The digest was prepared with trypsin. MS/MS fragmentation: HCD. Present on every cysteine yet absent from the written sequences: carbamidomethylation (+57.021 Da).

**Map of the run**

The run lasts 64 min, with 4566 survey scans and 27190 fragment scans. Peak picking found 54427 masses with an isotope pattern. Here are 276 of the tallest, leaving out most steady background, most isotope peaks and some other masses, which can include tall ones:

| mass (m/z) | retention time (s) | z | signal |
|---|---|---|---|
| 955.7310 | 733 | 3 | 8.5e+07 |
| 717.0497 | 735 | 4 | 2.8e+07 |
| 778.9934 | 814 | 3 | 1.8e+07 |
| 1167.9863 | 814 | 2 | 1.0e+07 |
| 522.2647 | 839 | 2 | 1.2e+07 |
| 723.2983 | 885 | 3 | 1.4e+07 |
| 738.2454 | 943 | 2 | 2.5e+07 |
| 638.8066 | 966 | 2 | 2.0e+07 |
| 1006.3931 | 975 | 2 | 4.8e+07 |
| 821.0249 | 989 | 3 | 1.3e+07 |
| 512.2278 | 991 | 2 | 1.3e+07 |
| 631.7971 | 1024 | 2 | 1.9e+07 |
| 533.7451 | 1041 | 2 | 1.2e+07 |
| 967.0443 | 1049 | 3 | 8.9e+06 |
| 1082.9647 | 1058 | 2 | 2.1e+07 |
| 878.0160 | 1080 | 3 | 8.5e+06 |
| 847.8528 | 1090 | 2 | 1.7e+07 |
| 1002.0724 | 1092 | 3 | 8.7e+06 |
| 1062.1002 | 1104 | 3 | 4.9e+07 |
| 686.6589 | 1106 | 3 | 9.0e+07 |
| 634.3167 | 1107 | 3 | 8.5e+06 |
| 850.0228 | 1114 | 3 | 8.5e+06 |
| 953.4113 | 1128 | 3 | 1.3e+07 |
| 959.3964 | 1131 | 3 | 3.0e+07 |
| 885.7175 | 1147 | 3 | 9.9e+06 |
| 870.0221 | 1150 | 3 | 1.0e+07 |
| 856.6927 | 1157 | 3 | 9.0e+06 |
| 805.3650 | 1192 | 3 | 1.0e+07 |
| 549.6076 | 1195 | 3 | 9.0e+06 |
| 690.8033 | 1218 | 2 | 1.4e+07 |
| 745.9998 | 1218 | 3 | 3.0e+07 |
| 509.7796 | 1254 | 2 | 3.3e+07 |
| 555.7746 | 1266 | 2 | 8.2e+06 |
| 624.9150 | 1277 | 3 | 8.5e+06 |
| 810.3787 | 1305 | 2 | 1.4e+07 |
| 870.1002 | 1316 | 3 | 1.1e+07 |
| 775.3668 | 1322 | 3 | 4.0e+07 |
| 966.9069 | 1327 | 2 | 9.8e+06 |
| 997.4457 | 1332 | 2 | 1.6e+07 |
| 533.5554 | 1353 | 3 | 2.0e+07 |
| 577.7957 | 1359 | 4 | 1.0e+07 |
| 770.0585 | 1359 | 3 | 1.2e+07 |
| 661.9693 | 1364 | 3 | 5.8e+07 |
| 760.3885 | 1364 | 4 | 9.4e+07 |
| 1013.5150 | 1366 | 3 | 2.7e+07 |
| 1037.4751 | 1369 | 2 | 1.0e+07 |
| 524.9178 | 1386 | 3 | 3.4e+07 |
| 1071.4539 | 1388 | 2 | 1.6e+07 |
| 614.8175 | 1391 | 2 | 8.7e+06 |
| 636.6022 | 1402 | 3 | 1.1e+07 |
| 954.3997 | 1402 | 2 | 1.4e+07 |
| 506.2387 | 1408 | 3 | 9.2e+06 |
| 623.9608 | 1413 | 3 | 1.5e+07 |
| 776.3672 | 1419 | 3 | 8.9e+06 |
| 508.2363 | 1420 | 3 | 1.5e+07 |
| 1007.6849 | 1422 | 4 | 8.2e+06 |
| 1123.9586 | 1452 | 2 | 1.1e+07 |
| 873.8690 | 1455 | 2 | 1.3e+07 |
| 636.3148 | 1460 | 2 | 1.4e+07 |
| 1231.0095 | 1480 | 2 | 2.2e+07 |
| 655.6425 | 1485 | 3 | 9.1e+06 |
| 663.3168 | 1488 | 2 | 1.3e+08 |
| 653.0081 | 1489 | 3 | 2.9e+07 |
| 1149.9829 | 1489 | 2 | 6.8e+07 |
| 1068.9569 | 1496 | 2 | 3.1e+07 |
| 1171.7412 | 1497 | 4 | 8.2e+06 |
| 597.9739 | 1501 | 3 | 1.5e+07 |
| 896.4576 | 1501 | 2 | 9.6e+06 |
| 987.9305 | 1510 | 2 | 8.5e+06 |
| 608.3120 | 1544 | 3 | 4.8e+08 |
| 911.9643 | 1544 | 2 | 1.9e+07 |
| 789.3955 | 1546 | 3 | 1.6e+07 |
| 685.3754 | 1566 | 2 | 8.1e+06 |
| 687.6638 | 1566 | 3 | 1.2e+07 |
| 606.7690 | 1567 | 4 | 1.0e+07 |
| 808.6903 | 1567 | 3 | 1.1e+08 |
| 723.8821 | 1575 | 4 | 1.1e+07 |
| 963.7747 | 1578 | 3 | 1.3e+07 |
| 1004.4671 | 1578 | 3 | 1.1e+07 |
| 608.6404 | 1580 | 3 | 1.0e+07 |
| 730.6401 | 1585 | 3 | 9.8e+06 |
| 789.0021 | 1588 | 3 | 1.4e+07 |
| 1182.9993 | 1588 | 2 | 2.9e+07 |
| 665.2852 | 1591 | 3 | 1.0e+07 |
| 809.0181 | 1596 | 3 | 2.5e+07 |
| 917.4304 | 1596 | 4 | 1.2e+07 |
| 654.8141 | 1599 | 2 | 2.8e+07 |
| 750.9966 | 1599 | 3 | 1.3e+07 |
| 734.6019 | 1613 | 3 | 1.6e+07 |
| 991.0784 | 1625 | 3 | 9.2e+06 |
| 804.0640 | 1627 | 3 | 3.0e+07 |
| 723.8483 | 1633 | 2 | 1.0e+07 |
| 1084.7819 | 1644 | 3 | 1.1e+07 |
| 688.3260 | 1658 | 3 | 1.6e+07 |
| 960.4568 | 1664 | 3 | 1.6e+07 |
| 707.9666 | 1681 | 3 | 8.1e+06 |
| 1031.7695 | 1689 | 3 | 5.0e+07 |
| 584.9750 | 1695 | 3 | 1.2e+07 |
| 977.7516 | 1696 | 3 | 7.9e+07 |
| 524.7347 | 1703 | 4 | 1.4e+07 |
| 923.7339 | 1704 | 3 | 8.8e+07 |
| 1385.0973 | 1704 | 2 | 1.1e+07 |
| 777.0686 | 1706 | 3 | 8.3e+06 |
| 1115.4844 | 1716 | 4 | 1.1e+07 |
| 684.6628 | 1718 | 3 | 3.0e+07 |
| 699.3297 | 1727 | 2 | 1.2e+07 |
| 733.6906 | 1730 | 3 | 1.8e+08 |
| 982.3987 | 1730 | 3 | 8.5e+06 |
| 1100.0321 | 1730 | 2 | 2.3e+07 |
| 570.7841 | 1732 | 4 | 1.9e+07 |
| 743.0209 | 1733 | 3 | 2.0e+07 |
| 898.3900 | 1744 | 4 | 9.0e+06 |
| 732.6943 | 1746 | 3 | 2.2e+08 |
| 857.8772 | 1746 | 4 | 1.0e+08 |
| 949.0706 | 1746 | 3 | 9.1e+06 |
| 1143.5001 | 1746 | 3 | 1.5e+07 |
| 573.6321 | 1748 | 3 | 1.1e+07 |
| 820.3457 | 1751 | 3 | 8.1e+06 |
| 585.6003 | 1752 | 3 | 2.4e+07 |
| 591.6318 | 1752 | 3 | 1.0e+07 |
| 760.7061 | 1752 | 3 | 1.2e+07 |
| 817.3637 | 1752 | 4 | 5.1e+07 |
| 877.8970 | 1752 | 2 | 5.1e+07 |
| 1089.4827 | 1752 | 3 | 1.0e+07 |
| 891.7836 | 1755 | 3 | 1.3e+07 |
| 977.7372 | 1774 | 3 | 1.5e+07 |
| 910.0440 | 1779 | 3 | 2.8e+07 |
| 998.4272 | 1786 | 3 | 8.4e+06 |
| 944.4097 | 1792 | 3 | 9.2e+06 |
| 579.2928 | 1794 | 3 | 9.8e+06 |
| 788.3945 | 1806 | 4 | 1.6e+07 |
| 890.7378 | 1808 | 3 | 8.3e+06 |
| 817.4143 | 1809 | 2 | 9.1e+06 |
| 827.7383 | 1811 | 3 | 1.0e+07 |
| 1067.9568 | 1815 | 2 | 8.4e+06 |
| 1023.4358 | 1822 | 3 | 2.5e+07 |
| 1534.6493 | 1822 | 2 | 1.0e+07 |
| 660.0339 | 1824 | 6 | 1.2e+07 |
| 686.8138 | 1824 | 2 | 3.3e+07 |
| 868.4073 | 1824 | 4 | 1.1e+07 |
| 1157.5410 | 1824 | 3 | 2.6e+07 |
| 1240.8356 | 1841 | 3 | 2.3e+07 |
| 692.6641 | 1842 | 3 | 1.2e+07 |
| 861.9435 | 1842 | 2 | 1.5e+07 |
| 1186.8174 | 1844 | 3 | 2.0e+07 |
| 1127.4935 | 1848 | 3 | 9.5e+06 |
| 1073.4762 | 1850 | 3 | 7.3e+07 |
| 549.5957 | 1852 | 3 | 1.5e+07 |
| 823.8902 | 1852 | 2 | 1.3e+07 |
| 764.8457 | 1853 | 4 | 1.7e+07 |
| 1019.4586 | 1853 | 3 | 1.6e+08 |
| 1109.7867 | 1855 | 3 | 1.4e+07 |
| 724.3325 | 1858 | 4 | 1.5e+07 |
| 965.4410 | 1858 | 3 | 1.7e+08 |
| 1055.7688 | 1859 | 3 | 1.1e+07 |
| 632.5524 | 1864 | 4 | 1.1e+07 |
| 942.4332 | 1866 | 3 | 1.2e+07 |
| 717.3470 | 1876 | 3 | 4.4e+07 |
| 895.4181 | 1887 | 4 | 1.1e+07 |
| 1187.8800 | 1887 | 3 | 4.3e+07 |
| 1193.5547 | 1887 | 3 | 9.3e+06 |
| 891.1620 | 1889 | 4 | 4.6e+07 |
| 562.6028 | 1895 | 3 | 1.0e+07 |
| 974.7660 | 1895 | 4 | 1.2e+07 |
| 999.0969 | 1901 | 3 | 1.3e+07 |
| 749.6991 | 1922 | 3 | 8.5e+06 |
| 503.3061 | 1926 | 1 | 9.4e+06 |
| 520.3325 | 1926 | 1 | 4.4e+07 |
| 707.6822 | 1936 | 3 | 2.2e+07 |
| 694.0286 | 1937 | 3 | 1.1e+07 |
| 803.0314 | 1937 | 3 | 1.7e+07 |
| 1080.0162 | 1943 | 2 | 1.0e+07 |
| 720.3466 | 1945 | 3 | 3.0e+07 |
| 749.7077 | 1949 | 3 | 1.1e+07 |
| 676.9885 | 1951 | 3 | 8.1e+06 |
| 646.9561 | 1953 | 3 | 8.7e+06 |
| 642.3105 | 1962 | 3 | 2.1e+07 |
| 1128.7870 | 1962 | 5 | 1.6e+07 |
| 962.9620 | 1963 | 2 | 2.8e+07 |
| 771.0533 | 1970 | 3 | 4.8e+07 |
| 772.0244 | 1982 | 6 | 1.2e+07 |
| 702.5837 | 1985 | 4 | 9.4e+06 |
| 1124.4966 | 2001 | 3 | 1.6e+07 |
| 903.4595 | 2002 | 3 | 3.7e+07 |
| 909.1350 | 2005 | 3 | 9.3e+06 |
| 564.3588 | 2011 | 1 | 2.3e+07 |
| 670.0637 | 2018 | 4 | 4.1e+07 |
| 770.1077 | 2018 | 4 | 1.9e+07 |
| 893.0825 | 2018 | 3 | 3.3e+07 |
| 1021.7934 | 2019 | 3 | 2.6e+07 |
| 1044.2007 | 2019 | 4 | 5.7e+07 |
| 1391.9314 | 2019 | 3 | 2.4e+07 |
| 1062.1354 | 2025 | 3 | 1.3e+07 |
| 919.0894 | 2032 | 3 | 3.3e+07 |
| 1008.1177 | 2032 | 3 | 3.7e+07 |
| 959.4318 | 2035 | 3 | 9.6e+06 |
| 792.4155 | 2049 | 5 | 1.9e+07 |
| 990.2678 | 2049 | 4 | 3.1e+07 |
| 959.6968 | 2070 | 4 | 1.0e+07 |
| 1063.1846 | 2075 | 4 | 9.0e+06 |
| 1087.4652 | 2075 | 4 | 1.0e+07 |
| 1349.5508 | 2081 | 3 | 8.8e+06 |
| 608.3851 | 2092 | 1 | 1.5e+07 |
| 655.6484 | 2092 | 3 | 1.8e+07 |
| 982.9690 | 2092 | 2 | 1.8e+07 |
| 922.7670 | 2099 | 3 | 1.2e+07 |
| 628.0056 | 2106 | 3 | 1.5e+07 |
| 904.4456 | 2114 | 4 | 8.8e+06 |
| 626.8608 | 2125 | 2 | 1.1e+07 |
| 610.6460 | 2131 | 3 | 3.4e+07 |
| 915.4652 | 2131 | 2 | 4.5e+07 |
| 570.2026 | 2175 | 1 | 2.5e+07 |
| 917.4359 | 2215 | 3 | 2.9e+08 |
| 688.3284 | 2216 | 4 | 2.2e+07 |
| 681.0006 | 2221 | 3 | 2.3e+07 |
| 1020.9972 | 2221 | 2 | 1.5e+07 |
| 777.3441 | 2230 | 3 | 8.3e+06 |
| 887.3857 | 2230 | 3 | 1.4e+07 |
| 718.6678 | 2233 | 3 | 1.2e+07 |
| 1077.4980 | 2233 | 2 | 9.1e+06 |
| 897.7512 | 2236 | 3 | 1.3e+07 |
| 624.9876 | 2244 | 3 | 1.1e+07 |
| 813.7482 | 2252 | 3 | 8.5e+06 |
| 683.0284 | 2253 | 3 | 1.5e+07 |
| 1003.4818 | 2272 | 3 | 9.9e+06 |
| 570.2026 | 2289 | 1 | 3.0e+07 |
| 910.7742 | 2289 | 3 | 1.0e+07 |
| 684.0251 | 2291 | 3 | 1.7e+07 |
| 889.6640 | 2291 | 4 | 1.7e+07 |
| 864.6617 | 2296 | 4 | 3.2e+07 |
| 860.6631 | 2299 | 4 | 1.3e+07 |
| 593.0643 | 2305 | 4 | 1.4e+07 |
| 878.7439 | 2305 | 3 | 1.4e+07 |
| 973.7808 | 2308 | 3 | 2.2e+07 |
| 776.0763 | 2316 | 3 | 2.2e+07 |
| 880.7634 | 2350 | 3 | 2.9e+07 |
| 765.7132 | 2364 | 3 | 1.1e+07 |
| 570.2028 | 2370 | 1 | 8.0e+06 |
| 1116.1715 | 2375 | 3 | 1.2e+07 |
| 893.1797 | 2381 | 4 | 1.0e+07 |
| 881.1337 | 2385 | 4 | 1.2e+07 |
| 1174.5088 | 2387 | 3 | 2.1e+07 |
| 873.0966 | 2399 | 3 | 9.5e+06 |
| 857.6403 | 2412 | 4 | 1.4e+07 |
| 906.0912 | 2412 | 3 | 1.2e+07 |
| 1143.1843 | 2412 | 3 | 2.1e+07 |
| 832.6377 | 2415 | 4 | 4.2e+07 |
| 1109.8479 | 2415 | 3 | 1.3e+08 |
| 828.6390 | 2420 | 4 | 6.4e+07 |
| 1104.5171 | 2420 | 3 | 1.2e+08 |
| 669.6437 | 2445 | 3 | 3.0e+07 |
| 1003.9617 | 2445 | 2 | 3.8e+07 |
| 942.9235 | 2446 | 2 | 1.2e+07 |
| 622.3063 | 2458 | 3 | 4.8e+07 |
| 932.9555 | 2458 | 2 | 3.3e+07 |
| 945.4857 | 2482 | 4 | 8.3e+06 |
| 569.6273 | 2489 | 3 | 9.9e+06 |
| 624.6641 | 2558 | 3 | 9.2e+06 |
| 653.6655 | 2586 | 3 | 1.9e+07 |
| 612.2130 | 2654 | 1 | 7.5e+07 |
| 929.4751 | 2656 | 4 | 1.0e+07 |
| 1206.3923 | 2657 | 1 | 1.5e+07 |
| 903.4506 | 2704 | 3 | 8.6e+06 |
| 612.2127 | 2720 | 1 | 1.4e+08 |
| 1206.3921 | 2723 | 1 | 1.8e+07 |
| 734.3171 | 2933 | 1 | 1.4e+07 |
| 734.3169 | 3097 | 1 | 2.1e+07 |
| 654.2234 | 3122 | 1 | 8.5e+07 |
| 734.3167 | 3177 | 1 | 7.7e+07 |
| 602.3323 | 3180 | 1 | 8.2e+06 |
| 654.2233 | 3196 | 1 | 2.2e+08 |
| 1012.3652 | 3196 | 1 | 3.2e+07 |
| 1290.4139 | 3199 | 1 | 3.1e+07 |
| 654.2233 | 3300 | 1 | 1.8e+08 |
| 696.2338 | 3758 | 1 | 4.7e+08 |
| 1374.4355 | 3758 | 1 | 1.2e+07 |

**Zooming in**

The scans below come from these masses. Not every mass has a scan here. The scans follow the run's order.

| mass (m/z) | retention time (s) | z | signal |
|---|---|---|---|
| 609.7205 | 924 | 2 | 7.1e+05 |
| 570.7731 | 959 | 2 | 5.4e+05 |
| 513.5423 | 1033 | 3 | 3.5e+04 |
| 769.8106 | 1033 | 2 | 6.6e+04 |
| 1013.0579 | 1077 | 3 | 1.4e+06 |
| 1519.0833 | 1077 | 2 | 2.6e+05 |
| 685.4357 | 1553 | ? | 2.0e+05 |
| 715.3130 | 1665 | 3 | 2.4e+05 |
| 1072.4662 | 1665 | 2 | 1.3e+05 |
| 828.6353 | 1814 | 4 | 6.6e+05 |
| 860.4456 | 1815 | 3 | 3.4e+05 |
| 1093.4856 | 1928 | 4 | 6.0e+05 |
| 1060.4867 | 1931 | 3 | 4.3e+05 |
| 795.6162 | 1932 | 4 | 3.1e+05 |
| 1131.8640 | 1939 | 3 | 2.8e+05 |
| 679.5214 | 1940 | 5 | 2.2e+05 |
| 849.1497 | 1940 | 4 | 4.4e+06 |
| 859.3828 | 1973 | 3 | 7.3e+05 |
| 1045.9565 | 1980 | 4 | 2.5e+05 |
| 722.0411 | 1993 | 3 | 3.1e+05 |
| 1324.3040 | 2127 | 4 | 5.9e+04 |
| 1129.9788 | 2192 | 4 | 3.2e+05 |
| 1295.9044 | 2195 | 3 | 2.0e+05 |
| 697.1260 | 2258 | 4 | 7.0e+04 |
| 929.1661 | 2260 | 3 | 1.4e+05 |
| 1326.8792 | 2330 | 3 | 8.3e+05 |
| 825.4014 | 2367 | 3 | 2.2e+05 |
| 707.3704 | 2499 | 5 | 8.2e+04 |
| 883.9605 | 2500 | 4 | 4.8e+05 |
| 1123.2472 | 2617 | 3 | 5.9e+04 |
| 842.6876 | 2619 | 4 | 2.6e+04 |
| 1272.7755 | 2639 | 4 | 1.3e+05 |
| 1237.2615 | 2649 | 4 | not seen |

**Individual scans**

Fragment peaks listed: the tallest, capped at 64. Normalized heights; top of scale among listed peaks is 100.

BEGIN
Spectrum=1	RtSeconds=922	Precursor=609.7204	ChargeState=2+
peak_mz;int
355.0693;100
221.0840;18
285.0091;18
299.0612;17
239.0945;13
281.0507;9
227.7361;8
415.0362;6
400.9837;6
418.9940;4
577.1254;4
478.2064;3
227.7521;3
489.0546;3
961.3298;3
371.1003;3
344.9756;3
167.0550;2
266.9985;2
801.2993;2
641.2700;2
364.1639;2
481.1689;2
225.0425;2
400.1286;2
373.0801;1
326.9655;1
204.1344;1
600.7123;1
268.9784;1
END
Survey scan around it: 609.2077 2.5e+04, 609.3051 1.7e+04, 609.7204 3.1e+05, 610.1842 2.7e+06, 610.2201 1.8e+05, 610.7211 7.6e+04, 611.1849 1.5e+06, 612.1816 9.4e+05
Sequences that fit:
1) EQCCYNCGK - 90%
Identified fragments: 204.13 = y2, 364.16 = y3, 400.13 = b3-H2O, 478.21 = y4, 481.17 = y7^2, 600.71 = p-H2O^2, 641.27 = y5, 801.30 = y6, 961.33 = y7

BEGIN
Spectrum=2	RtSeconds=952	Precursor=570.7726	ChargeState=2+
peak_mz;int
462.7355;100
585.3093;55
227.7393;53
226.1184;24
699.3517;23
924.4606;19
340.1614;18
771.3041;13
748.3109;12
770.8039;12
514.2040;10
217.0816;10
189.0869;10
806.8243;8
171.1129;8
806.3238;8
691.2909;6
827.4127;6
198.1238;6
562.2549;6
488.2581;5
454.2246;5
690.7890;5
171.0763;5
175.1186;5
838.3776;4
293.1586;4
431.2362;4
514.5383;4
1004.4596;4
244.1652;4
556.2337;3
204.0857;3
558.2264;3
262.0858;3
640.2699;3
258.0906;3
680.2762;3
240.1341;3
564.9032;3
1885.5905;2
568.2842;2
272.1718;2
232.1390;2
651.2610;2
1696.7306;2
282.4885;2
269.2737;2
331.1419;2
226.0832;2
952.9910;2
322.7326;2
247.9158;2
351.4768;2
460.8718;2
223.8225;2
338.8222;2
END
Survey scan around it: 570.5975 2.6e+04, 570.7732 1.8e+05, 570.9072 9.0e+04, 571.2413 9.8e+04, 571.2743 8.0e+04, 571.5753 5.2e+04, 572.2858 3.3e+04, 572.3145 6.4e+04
Sequences that fit:
1) SEPQNPGGAAGR - 99%
Identified fragments: 175.12 = y1, 189.09 = a2, 198.12 = internal PQ-CO, 217.08 = b2, 226.12 = internal PQ, 232.14 = y2, 293.16 = y7^2, 340.16 = internal PQN, 431.24 = y5, 454.22 = y10-NH3^2, 462.74 = y10^2, 488.26 = y6, 556.23 = b5, 562.25 = p-NH3^2, 568.28 = y7-NH3, 585.31 = y7, 699.35 = y8, 827.41 = y9, 838.38 = b9, 924.46 = y10
Probable co-eluting peptide: VACTCDQKPCSCPK (3+, m/z 570.91): 171.11 = b2, 244.17 = y2, 331.14 = b3, 651.26 = y5, 748.31 = y6, 1004.46 = y8

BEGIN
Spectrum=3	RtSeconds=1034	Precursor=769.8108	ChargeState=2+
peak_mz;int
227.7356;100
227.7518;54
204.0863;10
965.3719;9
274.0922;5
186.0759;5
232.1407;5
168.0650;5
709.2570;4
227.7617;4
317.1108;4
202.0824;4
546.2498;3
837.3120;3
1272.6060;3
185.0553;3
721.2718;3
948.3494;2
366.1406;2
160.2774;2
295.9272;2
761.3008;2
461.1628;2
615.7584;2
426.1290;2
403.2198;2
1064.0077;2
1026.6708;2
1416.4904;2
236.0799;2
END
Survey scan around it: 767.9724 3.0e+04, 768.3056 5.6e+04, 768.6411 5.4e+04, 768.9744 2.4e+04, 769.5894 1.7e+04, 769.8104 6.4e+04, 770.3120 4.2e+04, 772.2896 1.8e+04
Sequences that fit:
1) SNDSGIQQCSDDGR - 99%
Identified fragments: 185.06 = b2-NH3, 202.08 = b2, 232.14 = y2, 317.11 = b3, 461.16 = b5, 709.26 = y6, 761.30 = p-NH3^2, 837.31 = y7, 948.35 = y8-NH3, 965.37 = y8

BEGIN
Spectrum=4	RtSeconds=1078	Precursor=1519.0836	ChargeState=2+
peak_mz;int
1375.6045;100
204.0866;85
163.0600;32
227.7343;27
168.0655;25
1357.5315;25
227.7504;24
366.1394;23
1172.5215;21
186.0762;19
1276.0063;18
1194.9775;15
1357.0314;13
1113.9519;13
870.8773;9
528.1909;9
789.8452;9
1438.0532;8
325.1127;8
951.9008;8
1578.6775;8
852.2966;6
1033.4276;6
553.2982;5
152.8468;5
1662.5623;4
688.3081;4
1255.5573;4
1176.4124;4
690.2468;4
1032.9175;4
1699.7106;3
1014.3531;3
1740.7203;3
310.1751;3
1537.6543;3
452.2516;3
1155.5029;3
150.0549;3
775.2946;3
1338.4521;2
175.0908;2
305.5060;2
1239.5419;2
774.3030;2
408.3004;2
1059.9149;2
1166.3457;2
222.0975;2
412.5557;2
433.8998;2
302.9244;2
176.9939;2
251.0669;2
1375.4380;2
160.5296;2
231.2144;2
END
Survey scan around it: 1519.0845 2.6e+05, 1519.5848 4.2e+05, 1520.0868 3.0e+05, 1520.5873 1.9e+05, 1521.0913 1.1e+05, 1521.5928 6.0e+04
Sequences that fit:
1) AM(ox)SSN(HexNAc2Hex8Fuc1)ETAAYK - 90%
Identified fragments: 168.07 = oxonium HexNAc-2H2O, 186.08 = oxonium HexNAc-H2O, 204.09 = oxonium HexNAc, 310.18 = y2, 366.14 = oxonium HexHexNAc, 452.25 = y4, 528.19 = oxonium Hex2HexNAc, 553.30 = y5, 870.88 = Y2+Fuc^2, 1537.65 = Y1+Fuc, 1740.72 = Y2+Fuc

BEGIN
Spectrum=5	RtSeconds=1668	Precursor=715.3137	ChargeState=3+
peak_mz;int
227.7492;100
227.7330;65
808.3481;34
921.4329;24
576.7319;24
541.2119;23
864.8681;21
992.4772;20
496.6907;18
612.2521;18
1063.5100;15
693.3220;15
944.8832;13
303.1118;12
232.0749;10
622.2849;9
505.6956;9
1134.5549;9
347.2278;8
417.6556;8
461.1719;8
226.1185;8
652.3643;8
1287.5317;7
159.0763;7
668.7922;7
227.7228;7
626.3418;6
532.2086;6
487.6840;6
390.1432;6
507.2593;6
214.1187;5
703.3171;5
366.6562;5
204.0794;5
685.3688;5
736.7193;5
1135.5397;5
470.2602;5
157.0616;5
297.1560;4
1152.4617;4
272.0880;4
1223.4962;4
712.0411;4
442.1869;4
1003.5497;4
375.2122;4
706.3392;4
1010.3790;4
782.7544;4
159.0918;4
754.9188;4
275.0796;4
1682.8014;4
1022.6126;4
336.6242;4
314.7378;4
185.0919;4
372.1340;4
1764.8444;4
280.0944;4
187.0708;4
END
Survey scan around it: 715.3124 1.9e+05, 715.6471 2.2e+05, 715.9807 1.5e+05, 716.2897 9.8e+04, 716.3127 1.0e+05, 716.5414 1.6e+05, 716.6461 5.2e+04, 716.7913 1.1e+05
Sequences that fit:
1) CAASGSSSSGSAAAALDADCSLK - 99%
Identified fragments: 204.08 = a2, 214.12 = internal AAA, 232.07 = b2, 303.11 = b3, 347.23 = y3, 372.13 = b4-H2O, 390.14 = b4, 507.26 = y4, 622.28 = y5, 693.32 = y6, 808.35 = y7, 921.43 = y8, 992.48 = y9, 1010.38 = b12, 1063.51 = y10, 1134.55 = y11, 1152.46 = b14, 1223.50 = b15

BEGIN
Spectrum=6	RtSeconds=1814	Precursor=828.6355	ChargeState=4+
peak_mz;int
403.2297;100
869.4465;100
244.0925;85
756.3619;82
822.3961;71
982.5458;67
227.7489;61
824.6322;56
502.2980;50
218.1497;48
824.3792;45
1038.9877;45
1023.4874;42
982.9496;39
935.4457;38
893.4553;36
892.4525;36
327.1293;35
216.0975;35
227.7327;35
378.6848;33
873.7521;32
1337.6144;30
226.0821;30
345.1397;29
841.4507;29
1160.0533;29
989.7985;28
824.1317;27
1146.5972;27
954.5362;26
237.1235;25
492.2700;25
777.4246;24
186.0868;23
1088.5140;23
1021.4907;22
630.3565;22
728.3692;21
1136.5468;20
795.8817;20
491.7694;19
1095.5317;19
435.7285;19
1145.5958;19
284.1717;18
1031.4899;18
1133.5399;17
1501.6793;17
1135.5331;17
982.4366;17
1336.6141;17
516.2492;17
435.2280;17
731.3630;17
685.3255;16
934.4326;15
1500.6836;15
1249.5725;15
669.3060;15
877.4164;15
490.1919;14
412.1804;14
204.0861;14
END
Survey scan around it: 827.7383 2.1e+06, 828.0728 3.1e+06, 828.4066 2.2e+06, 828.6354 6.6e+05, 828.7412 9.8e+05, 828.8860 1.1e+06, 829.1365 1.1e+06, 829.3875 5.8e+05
Sequences that fit:
1) NETYGQGSGVEILENRPYTDGPGGSGQYTHK - 90%
Identified fragments: 216.10 = a2, 226.08 = b2-H2O, 244.09 = b2, 284.17 = y2, 327.13 = b3-H2O, 345.14 = b3, 490.19 = b4-H2O, 516.25 = y10^2, 824.13 = p-H2O^4, 824.38 = p-NH3^4, 824.63 = p-NH3^4 iso1, 873.75 = y25^3, 877.42 = y8, 934.43 = y9, 935.45 = y27^3, 989.80 = y28^3, 1023.49 = y29^3, 1031.49 = y10, 1038.99 = y19^2, 1088.51 = y11, 1095.53 = y20^2, 1160.05 = y21^2
Probable co-eluting peptide: TSRPENAIIYSNNEDFQVGQAK (3+, m/z 827.74): 218.15 = y2, 403.23 = y4, 502.30 = y5, 630.36 = y6, 685.33 = b6, 756.36 = b7, 777.42 = y7, 869.45 = b8, 892.45 = y8, 1021.49 = y9, 1135.53 = y10, 1145.60 = b10, 1249.57 = y11, 1336.61 = y12

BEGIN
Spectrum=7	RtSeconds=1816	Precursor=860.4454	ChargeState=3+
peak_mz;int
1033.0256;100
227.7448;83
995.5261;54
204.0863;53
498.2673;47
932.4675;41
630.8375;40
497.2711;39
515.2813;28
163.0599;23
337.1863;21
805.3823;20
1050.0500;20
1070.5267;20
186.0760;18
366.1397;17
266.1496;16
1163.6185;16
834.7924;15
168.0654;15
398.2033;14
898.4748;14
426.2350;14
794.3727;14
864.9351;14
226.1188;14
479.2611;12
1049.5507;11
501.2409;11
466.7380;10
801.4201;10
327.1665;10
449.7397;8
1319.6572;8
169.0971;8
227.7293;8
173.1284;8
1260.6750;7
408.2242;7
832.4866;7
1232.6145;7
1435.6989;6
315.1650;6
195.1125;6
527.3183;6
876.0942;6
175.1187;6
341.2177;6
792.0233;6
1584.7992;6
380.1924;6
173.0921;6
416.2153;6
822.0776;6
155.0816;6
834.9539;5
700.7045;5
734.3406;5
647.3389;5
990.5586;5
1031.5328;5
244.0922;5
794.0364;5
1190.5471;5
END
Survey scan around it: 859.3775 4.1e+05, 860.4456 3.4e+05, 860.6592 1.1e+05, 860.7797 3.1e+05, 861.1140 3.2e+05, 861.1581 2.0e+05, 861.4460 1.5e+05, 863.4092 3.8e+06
Sequences that fit:
1) ATAATVPPAAPAGEGGPPAPPPNLTSNR - 90%
Identified fragments: 155.08 = b2-H2O, 169.10 = internal PA, 173.09 = b2, 175.12 = y1, 195.11 = internal PP, 226.12 = b3-H2O, 244.09 = internal GEG, 266.15 = internal PPA, 315.17 = b4, 337.19 = internal PPAA, 398.20 = b5-H2O, 408.22 = internal PAAPA, 416.22 = b5, 426.24 = internal PNLT, 449.74 = y8^2, 497.27 = b6-H2O, 498.27 = y9^2, 515.28 = b6, 630.84 = y12^2, 801.42 = y7, 864.94 = y18^2, 898.47 = y8, 995.53 = y9, 1033.03 = y22^2, 1163.62 = y11, 1260.68 = y12, 1319.66 = b16, 1584.80 = b19

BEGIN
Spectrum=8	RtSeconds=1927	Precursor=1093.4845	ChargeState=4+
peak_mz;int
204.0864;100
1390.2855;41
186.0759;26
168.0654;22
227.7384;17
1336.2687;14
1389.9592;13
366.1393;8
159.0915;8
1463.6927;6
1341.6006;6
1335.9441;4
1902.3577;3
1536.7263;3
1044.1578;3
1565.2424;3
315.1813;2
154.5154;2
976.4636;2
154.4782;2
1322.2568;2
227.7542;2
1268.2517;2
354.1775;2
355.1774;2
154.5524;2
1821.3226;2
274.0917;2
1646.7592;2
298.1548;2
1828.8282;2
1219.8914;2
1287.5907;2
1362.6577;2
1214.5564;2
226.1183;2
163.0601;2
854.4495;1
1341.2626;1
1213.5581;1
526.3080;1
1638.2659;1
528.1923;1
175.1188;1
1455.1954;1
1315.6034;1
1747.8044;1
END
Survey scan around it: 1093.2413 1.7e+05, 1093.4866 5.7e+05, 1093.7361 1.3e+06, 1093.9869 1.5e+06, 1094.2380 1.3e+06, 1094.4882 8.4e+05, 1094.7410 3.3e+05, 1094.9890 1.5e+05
Sequences that fit: not identified

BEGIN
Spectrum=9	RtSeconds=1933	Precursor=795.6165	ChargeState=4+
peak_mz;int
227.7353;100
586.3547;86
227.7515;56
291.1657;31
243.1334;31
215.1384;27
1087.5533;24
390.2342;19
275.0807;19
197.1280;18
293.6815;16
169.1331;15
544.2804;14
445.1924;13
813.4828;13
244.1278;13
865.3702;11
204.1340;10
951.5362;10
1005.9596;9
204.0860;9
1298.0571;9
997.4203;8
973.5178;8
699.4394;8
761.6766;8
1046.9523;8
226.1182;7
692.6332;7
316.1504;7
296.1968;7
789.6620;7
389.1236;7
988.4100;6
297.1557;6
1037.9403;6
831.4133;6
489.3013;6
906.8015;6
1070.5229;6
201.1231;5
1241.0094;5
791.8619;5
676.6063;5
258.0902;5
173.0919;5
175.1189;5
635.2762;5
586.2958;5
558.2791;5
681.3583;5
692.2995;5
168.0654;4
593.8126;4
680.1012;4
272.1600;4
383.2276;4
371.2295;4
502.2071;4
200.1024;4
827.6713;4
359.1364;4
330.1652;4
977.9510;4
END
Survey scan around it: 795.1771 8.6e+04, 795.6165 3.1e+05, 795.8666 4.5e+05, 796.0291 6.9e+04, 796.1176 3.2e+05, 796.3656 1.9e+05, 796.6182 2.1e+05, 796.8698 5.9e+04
Sequences that fit:
1) LESDISAQTEYCHTPCTVNCNIPVVSGK - 99%
Identified fragments: 169.13 = internal PV-CO, 197.13 = internal PV, 200.10 = internal AQ, 201.12 = internal IS, 204.13 = y2, 215.14 = a2, 226.12 = internal VSG-H2O, 243.13 = b2, 244.13 = internal VSG, 258.09 = internal PC, 272.16 = internal ISA, 275.08 = internal NC, 291.17 = y3, 293.68 = y6^2, 296.20 = internal PVV, 316.15 = internal SDI, 330.17 = b3, 359.14 = internal TPC, 383.23 = internal PVVS, 389.12 = internal NCN, 390.23 = y4, 445.19 = b4, 489.30 = y5, 502.21 = internal NCNI, 544.28 = y10^2, 558.28 = b5, 586.35 = y6, 593.81 = y11^2, 699.44 = y7, 813.48 = y8, 973.52 = y9, 988.41 = b17-H2O^2, 997.42 = b17^2, 1037.94 = b18-H2O^2, 1046.95 = b18^2, 1070.52 = y10-NH3, 1087.55 = y10, 1241.01 = b21^2

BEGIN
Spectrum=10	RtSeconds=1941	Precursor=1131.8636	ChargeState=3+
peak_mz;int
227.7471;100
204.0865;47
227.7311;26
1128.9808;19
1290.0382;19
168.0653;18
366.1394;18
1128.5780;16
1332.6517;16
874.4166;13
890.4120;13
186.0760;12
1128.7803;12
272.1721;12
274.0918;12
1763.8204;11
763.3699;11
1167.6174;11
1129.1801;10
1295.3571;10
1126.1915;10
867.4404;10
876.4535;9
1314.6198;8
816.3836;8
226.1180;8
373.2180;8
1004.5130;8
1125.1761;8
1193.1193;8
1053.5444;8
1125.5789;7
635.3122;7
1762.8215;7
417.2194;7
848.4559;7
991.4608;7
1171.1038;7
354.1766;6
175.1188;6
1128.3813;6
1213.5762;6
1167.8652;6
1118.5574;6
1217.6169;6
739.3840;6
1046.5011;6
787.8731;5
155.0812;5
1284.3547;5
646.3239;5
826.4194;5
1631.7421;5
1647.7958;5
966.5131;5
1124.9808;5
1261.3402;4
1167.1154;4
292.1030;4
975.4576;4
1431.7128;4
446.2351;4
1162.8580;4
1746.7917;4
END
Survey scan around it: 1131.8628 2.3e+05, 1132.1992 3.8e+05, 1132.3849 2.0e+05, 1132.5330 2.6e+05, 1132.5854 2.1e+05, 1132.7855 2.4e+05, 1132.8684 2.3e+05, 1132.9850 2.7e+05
Sequences that fit:
1) RDYSLQIQNVDVTDDGPYTCSVQTQHTPR - 99%
Identified fragments: 175.12 = y1, 272.17 = y2, 373.22 = y3, 635.31 = b5, 739.38 = y6, 763.37 = b6, 787.87 = y13^2, 816.38 = y14^2, 848.46 = a7, 867.44 = y7, 876.45 = b7, 966.51 = y8, 1004.51 = b8, 1053.54 = y9, 1118.56 = b9, 1126.19 = p-NH3^3, 1213.58 = y10, 1217.62 = b10, 1314.62 = y11, 1332.65 = b11, 1431.71 = b12, 1631.74 = y14, 1647.80 = b14, 1746.79 = y15, 1762.82 = b15, 1763.82 = b15 iso1

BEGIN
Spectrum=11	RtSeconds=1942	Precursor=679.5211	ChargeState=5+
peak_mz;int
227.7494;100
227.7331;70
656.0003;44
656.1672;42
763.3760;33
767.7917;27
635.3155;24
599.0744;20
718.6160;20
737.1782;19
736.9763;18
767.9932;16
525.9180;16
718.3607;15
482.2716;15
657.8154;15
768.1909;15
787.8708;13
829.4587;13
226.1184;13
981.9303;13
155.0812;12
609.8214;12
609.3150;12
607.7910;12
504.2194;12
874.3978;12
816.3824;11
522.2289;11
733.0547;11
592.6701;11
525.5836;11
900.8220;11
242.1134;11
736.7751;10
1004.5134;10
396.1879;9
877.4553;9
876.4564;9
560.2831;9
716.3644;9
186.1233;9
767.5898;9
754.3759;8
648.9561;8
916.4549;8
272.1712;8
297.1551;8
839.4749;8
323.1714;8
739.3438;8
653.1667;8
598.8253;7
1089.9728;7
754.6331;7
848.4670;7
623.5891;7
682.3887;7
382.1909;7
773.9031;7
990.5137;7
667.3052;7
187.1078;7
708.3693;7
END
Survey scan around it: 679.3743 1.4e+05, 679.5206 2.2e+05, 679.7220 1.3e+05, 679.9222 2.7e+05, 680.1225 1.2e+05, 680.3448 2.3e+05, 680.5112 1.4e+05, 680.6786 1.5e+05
The same neutral mass as scan 10, at another charge and at about the same time. Recurring here: that scan's b5, b6, b7, b8, y2, y13^2 and y14^2.
Sequences that fit:
1) RDYSLQIQNVDVTDDGPYTCSVQTQHTPR - 90%
Identified fragments: 272.17 = y2, 382.19 = b6^2, 504.22 = b4-H2O, 522.23 = b4, 525.58 = y13^3, 525.92 = y13^3 iso1, 609.32 = b10^2, 609.82 = b10^2 iso1, 635.32 = b5, 657.82 = y11^2, 716.36 = b12^2, 739.34 = y12^2, 763.38 = b6, 787.87 = y13^2, 816.38 = y14^2, 848.47 = a7, 876.46 = b7, 877.46 = b7 iso1, 981.93 = y17^2, 1004.51 = b8

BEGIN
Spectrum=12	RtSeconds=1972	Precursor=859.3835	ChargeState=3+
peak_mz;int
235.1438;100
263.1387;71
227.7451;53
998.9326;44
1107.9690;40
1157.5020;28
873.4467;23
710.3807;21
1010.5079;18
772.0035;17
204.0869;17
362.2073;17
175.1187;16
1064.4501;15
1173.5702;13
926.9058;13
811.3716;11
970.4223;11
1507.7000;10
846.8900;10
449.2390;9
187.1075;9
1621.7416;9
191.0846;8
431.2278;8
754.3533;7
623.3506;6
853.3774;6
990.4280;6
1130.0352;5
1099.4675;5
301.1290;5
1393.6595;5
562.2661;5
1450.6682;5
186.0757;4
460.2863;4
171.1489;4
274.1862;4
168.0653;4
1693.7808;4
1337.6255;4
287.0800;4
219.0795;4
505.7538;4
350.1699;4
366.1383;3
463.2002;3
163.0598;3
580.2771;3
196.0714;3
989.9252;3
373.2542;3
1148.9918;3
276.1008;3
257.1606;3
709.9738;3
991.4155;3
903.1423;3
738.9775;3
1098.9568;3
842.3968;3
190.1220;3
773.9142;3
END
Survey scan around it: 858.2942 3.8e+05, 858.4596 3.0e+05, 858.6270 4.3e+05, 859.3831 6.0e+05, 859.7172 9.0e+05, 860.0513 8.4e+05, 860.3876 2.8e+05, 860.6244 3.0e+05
Sequences that fit:
1) YVVSMGSCANGGGYYHYSYSVVR - 99%
Identified fragments: 175.12 = y1, 187.11 = internal VS, 191.08 = internal SM-CO, 219.08 = internal SM, 235.14 = a2, 257.16 = y2-NH3, 263.14 = b2, 274.19 = y2, 276.10 = internal SMG, 301.13 = internal YH, 350.17 = internal YSV, 362.21 = b3, 373.25 = y3, 431.23 = b4-H2O, 449.24 = b4, 460.29 = y4, 505.75 = y8^2, 562.27 = b5-H2O, 580.28 = b5, 623.35 = y5, 710.38 = y6, 738.98 = y20^3, 754.35 = y13^2, 772.00 = y21^3, 811.37 = y14^2, 846.89 = y15^2, 853.38 = p-H2O^3, 873.45 = y7, 926.91 = y16^2, 970.42 = y17^2, 989.93 = y18-H2O^2, 990.43 = y18-NH3^2, 998.93 = y18^2, 1010.51 = y8, 1064.45 = y19^2, 1098.96 = y20-H2O^2, 1099.47 = y20-NH3^2, 1107.97 = y20^2, 1148.99 = y21-NH3^2, 1157.50 = y21^2, 1173.57 = y9, 1393.66 = y11, 1450.67 = y12, 1507.70 = y13, 1621.74 = y14

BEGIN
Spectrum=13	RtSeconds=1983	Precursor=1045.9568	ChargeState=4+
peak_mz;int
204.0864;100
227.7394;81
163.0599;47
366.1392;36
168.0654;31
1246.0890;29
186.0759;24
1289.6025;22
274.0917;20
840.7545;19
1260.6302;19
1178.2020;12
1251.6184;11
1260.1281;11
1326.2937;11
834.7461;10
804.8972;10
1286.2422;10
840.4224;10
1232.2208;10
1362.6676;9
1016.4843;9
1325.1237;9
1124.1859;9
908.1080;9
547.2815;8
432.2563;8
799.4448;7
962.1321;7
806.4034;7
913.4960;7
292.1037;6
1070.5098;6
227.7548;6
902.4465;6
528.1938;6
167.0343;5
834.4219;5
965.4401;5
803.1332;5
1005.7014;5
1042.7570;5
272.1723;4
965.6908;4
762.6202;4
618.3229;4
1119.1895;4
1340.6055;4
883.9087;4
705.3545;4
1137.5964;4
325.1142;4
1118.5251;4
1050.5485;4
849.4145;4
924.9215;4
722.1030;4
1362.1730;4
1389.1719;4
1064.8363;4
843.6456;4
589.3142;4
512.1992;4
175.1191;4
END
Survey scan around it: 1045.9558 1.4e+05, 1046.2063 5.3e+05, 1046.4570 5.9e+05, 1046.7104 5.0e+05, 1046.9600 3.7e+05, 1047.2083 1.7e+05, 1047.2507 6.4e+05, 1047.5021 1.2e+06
Sequences that fit:
1) QQAHLTCLNLSHNPISMVPR, glycosylated (about 1865 Da of glycan, composition uncertain) - 90%
Identified fragments: 168.07 = oxonium HexNAc-2H2O, 175.12 = y1, 186.08 = oxonium HexNAc-H2O, 204.09 = oxonium HexNAc, 272.17 = y2, 366.14 = oxonium HexHexNAc, 528.19 = oxonium Hex2HexNAc, 589.31 = y5, 799.44 = y7, 840.42 = Y1^3, 840.75 = Y1^3 iso1, 908.11 = Y2^3, 913.50 = y8, 962.13 = Y3^3, 1050.55 = y9, 1137.60 = y10, 1260.13 = Y1^2, 1260.63 = Y1^2 iso1

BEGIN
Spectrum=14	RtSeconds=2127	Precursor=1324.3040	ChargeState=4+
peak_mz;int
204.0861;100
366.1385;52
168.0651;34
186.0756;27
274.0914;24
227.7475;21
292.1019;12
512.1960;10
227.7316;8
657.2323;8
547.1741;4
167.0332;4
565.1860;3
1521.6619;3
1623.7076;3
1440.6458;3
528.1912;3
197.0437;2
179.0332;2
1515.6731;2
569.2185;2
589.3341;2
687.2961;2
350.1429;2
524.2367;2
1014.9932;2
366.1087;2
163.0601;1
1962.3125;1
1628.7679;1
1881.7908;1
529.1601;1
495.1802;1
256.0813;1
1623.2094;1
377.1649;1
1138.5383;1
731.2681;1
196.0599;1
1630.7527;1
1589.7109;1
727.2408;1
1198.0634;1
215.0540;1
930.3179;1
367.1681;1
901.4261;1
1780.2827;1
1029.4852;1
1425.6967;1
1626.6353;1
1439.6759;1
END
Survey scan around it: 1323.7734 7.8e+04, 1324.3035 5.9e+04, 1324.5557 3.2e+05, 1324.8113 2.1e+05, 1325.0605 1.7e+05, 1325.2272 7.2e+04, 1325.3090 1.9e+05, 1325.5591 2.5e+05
Sequences that fit: no reliable match

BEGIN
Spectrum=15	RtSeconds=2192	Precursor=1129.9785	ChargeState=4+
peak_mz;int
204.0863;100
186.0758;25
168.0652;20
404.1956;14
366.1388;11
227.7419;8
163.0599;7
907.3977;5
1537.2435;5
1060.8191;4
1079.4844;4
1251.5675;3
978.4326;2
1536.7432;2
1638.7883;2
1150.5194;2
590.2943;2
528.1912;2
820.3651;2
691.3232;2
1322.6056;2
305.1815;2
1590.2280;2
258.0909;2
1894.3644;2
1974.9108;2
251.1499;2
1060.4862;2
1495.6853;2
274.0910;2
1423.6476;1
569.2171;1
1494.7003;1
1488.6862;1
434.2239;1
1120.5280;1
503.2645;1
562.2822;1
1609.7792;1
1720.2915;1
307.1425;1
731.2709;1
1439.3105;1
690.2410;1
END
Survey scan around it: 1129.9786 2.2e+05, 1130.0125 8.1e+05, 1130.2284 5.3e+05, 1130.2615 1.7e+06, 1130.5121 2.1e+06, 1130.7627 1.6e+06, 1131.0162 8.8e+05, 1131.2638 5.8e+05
Sequences that fit: unknown

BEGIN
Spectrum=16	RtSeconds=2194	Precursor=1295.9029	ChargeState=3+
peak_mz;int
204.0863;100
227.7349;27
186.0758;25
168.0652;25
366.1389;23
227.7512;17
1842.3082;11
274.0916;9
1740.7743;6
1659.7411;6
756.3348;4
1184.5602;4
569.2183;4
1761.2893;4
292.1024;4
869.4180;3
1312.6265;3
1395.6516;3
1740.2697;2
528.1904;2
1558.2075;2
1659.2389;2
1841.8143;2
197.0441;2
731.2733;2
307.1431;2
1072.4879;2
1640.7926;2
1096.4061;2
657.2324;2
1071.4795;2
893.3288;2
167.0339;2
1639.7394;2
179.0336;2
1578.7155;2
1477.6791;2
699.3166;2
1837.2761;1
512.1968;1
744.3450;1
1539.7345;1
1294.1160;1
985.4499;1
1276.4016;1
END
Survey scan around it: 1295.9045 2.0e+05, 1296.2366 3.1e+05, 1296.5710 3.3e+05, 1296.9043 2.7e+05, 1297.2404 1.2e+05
Sequences that fit:
1) SGDASINVTNLQLSDIGTYQCK with an N-glycan of about 1502 Da, composition not settled - 90%
Identified fragments: 168.07 = oxonium HexNAc-2H2O, 186.08 = oxonium HexNAc-H2O, 204.09 = oxonium HexNAc, 307.14 = y2, 366.14 = oxonium HexHexNAc, 528.19 = oxonium Hex2HexNAc, 699.32 = y5, 744.35 = b8, 756.33 = y6, 869.42 = y7, 1071.48 = y9, 1072.49 = y9 iso1, 1184.56 = y10, 1294.12 = Y1^2, 1312.63 = y11, 1395.65 = Y2^2, 1539.73 = y13, 1640.79 = y14

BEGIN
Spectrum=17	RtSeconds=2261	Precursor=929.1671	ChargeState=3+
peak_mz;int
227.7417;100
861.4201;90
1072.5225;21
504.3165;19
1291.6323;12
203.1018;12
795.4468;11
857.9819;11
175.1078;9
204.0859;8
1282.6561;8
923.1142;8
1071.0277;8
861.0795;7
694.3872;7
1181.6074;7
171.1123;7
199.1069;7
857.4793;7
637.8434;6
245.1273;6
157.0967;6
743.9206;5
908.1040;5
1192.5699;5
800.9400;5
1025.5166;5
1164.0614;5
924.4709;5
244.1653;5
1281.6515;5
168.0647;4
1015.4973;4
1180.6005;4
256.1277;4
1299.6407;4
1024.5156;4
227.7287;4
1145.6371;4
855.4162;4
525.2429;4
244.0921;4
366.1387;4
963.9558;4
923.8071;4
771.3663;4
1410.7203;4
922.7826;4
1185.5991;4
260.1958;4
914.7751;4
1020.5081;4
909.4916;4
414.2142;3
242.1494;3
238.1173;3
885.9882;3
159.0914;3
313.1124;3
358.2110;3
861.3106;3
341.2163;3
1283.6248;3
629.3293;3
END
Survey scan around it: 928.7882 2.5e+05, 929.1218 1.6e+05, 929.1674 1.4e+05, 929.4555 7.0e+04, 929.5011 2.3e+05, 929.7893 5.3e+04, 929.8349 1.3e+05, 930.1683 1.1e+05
Sequences that fit:
1) VLQVLHQNNVELVNIGGTDIVDGNPK - 90%
Identified fragments: 244.17 = y2, 341.22 = b3, 358.21 = y3, 629.33 = y6, 637.84 = b11^2, 694.39 = b12^2, 743.92 = b13^2, 800.94 = b14^2, 857.48 = b15^2, 857.98 = b15^2 iso1, 885.99 = b16^2, 1015.50 = y10, 1072.52 = y11, 1145.64 = b10, 1185.60 = y12, 1281.65 = y13-H2O, 1282.66 = y13-H2O iso1, 1299.64 = y13

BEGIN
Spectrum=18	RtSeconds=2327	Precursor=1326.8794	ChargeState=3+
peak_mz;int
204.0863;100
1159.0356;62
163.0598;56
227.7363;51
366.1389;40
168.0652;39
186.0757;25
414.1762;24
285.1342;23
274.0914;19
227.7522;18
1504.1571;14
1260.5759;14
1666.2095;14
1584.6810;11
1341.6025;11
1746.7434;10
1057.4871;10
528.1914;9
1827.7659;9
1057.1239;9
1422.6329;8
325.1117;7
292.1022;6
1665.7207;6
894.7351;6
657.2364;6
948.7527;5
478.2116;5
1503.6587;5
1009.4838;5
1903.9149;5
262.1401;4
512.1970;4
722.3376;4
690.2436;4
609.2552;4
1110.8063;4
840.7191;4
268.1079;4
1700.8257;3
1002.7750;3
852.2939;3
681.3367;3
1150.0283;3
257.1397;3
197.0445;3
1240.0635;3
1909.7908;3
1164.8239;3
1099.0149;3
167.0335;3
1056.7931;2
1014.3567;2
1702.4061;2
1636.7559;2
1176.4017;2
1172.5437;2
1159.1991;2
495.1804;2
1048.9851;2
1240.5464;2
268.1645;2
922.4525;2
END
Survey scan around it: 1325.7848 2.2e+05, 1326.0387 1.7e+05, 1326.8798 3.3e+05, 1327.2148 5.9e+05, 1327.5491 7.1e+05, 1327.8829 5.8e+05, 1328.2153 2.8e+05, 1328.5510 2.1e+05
Sequences that fit:
1) FHEPGIFNYSSLLMSEDK, glycosylated (about 1865 Da of glycan, composition uncertain) - 90%
Identified fragments: 168.07 = oxonium HexNAc-2H2O, 186.08 = oxonium HexNAc-H2O, 204.09 = oxonium HexNAc, 257.14 = a2, 262.14 = y2, 268.16 = internal PGI, 285.13 = b2, 366.14 = oxonium HexHexNAc, 414.18 = b3, 478.21 = y4, 528.19 = oxonium Hex2HexNAc, 609.26 = y5, 681.34 = b6, 722.34 = y6, 840.72 = Y2^3, 894.74 = Y3^3, 922.45 = y8, 948.75 = Y4^3, 1002.78 = Y5^3, 1009.48 = y9, 1057.49 = Y0^2, 1159.04 = Y1^2, 1172.54 = y10, 1260.58 = Y2^2, 1341.60 = Y3^2, 1422.63 = Y4^2, 1503.66 = Y5^2, 1504.16 = Y5^2 iso1, 1636.76 = b14, 1700.83 = y15

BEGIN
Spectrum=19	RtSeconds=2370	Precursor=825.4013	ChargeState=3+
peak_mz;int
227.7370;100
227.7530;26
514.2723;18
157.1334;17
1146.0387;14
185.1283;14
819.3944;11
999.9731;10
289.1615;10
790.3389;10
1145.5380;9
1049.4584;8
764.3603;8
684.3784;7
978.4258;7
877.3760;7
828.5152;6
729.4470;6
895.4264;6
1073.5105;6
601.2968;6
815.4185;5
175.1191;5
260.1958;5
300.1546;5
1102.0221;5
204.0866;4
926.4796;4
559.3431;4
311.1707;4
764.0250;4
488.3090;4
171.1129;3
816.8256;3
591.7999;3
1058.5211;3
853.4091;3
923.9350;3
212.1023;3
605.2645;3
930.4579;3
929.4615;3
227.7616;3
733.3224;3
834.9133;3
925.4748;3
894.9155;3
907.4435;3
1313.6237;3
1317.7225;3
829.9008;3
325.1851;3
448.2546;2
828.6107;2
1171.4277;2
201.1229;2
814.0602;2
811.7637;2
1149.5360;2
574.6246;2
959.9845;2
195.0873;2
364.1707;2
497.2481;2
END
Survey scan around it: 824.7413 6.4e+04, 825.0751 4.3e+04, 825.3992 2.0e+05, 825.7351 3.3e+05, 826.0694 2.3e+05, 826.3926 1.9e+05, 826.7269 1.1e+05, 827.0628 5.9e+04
Sequences that fit:
1) LASGFGEDADGHCDTIVAVAEVIK - 90%
Identified fragments: 157.13 = a2, 185.13 = b2, 260.20 = y2, 300.15 = internal VAE, 311.17 = b4-H2O, 488.31 = y4, 559.34 = y5, 729.45 = y7, 764.03 = y22^3, 764.36 = y22^3 iso1, 819.39 = p-H2O^3, 828.52 = y8, 999.97 = y19^2, 1049.46 = b21-H2O^2, 1073.51 = y20^2, 1102.02 = y21^2, 1145.54 = y22^2, 1146.04 = y22^2 iso1, 1317.72 = y12
Probable co-eluting peptide: ATSDFAFITSSSLVATSGQSNDNR (3+, m/z 826.06): 175.12 = y1, 289.16 = y2, 605.26 = y5, 733.32 = y6, 790.34 = y7, 853.41 = b8, 877.38 = y8, 978.43 = y9

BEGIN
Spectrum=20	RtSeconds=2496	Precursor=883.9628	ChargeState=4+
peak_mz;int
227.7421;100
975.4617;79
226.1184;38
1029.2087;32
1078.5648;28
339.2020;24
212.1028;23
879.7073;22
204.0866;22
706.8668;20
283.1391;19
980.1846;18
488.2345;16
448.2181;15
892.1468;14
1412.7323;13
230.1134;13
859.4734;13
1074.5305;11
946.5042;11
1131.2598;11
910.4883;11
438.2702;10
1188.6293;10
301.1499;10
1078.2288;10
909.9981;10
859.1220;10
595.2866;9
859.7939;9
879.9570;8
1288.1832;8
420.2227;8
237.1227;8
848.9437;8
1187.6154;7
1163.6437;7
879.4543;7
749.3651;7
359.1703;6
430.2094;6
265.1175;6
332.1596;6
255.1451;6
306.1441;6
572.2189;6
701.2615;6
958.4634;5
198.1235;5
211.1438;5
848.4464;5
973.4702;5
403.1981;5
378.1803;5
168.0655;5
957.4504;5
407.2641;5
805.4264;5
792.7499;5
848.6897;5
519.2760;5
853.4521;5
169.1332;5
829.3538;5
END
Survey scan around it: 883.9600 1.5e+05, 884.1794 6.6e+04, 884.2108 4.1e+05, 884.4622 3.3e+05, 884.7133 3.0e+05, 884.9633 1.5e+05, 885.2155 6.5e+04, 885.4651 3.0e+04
Sequences that fit:
1) AASAFFTYVSLNQEGKPLPVPQLVPETEDEKK - 90%
Identified fragments: 198.12 = internal PQ-CO, 211.14 = internal PL, 212.10 = b3-H2O, 226.12 = internal PQ, 230.11 = b3, 237.12 = internal TY-CO, 265.12 = internal TY, 283.14 = b4-H2O, 301.15 = b4, 306.14 = internal SAF, 339.20 = internal PQL, 407.26 = internal PLPV, 420.22 = a5, 430.21 = b5-H2O, 438.27 = internal VPQL, 448.22 = b5, 488.23 = y8^2, 519.28 = y4, 572.22 = internal PETED, 595.29 = b6, 701.26 = internal PETEDE, 706.87 = y12^2, 749.37 = y6, 848.45 = y30^4, 848.69 = y30^4 iso1, 848.94 = y30^4 iso2, 859.12 = y23^3, 879.45 = p-H2O^4, 879.71 = p-NH3^4, 879.96 = p-NH3^4 iso1, 892.15 = y24^3, 910.00 = y16^2, 946.50 = y25^3, 957.45 = y8-H2O, 958.46 = b9, 975.46 = y8, 980.18 = y26^3, 1029.21 = y27^3, 1074.53 = y9, 1078.23 = y28^3, 1078.56 = y28^3 iso1, 1187.62 = y10, 1288.18 = y23^2, 1412.73 = y12

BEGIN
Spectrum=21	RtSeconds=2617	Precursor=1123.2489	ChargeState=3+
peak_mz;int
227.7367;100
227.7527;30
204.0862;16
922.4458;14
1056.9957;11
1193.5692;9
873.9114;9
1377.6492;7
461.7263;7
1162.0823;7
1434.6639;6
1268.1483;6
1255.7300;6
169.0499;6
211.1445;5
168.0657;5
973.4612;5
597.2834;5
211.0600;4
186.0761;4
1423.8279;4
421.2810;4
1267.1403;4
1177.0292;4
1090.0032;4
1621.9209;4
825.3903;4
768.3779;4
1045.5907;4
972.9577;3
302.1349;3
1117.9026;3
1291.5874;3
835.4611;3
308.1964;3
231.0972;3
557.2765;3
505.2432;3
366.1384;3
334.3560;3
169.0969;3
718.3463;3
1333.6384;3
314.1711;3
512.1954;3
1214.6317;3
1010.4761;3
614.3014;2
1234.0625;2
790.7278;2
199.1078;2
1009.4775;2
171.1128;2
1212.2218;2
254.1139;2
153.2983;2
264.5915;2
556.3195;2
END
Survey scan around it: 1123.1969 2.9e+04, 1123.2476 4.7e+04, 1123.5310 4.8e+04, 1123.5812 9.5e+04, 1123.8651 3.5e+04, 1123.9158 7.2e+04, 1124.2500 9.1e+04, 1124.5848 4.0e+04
Sequences that fit:
1) SEPTPLPLPLPLPAPTPSQGPSPSSPGPGGPGGGGGR - 90%
Identified fragments: 308.20 = internal PLP, 421.28 = internal PLPL, 461.73 = y12^2, 505.24 = y13^2, 557.28 = y7, 597.28 = y15^2, 614.30 = y8, 768.38 = y10, 825.39 = y11, 835.46 = b8, 873.91 = y21^2, 922.45 = y12, 972.96 = y23^2, 973.46 = y23^2 iso1, 1009.48 = y13, 1010.48 = y13 iso1, 1045.59 = b10, 1057.00 = y25^2, 1162.08 = y27^2, 1193.57 = y15, 1255.73 = b12, 1267.14 = y29^2, 1377.65 = y17, 1423.83 = b14, 1434.66 = y18, 1621.92 = b16

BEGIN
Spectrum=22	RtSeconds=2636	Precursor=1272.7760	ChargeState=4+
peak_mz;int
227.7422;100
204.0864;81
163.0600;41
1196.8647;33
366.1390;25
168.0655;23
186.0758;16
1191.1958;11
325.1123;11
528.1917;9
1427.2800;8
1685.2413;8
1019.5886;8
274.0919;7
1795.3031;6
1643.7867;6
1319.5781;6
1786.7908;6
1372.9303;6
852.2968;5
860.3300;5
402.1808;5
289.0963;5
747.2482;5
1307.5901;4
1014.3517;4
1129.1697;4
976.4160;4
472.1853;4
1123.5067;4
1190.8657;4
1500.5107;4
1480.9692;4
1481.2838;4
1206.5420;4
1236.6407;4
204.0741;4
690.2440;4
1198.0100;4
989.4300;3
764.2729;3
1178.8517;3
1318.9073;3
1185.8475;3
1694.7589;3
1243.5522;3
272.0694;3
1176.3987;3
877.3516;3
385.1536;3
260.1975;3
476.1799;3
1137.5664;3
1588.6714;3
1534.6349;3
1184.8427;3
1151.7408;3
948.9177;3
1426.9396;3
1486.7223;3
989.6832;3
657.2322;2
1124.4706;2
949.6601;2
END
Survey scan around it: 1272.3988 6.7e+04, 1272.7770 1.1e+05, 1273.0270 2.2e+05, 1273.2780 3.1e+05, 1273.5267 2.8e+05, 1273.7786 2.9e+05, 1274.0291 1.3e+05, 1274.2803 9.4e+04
Sequences that fit:
1) QCLSCDLVEN(HexNAc2Hex8)CTYVSASFSHNMDFFLLK - 90%
Identified fragments: 168.07 = oxonium HexNAc-2H2O, 186.08 = oxonium HexNAc-H2O, 204.09 = oxonium HexNAc, 260.20 = y2, 272.07 = b2-NH3, 289.10 = b2, 366.14 = oxonium HexHexNAc, 385.15 = b3-NH3, 402.18 = b3, 472.19 = b4-NH3, 476.18 = internal LSCD, 528.19 = oxonium Hex2HexNAc, 747.25 = b6-NH3, 764.27 = b6, 860.33 = b7-NH3, 877.35 = b7, 976.42 = b8, 1129.17 = Y0^3, 1196.86 = Y1^3, 1643.79 = y14

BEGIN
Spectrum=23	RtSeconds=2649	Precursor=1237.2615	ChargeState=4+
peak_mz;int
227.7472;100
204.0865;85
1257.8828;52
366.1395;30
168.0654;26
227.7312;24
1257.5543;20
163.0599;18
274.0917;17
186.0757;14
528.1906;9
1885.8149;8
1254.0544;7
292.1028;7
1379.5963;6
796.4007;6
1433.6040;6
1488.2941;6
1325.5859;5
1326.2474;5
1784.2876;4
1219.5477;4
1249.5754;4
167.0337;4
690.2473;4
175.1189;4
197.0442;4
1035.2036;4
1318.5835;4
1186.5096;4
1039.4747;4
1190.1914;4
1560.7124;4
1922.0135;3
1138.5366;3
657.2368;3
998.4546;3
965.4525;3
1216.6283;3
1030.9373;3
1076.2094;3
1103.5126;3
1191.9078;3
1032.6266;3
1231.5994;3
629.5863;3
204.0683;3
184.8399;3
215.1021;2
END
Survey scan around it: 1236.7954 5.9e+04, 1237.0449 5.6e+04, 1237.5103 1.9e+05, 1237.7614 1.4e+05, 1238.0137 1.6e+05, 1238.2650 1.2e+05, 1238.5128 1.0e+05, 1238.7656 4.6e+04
Sequences that fit:
1) DVGSGTTNNSQACAQFLEQYFHNSDLTEFMR with an N-glycan of about 1378 Da, composition not settled - 90%
Identified fragments: 168.07 = oxonium HexNAc-2H2O, 175.12 = y1, 186.08 = oxonium HexNAc-H2O, 204.09 = oxonium HexNAc, 215.10 = b2, 366.14 = oxonium HexHexNAc, 528.19 = oxonium Hex2HexNAc, 796.40 = y6, 965.45 = y15^2, 998.45 = y8, 1138.54 = y18^2, 1219.55 = b22-H2O^2, 1249.58 = y10, 1254.05 = y20^2, 1257.55 = Y1^3, 1257.88 = Y1^3 iso1, 1379.60 = y11-NH3, 1784.29 = Y0^2, 1885.81 = Y1^2

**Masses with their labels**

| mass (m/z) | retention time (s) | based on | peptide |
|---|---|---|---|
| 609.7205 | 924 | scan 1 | EQCCYNCGK |
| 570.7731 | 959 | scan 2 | SEPQNPGGAAGR |
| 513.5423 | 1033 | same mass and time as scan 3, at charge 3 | SNDSGIQQCSDDGR |
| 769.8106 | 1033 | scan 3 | SNDSGIQQCSDDGR |
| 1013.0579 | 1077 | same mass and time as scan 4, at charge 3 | AM(ox)SSN(HexNAc2Hex8Fuc1)ETAAYK |
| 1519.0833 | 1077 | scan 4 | AM(ox)SSN(HexNAc2Hex8Fuc1)ETAAYK |
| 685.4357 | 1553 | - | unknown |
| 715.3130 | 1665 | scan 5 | CAASGSSSSGSAAAALDADCSLK |
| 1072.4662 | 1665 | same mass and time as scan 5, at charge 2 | CAASGSSSSGSAAAALDADCSLK |
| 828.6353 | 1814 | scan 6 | NETYGQGSGVEILENRPYTDGPGGSGQYTHK |
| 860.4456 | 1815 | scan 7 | ATAATVPPAAPAGEGGPPAPPPNLTSNR |
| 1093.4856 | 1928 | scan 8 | unknown |
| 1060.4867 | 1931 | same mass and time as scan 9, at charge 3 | LESDISAQTEYCHTPCTVNCNIPVVSGK |
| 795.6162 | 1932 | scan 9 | LESDISAQTEYCHTPCTVNCNIPVVSGK |
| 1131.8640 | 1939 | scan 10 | RDYSLQIQNVDVTDDGPYTCSVQTQHTPR |
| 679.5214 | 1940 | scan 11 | RDYSLQIQNVDVTDDGPYTCSVQTQHTPR |
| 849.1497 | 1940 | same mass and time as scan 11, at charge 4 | RDYSLQIQNVDVTDDGPYTCSVQTQHTPR |
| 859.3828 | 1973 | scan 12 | YVVSMGSCANGGGYYHYSYSVVR |
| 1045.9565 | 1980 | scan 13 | QQAHLTCLNLSHNPISMVPR plus an N-glycan near 1865 Da; its composition is open |
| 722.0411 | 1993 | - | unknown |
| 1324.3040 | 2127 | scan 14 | unknown |
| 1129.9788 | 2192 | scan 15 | unknown |
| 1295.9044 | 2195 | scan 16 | SGDASINVTNLQLSDIGTYQCK with an N-glycan of about 1502 Da, composition not settled |
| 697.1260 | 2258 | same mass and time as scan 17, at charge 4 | VLQVLHQNNVELVNIGGTDIVDGNPK |
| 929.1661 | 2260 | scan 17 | VLQVLHQNNVELVNIGGTDIVDGNPK |
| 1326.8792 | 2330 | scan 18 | FHEPGIFNYSSLLMSEDK with an N-glycan of about 1865 Da, composition not settled |
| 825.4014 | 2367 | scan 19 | LASGFGEDADGHCDTIVAVAEVIK |
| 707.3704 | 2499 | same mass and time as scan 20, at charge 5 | AASAFFTYVSLNQEGKPLPVPQLVPETEDEKK |
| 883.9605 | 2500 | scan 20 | AASAFFTYVSLNQEGKPLPVPQLVPETEDEKK |
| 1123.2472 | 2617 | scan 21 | SEPTPLPLPLPLPAPTPSQGPSPSSPGPGGPGGGGGR |
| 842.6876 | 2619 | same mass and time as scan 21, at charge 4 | SEPTPLPLPLPLPAPTPSQGPSPSSPGPGGPGGGGGR |
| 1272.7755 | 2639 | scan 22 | QCLSCDLVEN(HexNAc2Hex8)CTYVSASFSHNMDFFLLK |
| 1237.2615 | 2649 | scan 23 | DVGSGTTNNSQACAQFLEQYFHNSDLTEFMR plus an N-glycan near 1378 Da; its composition is open |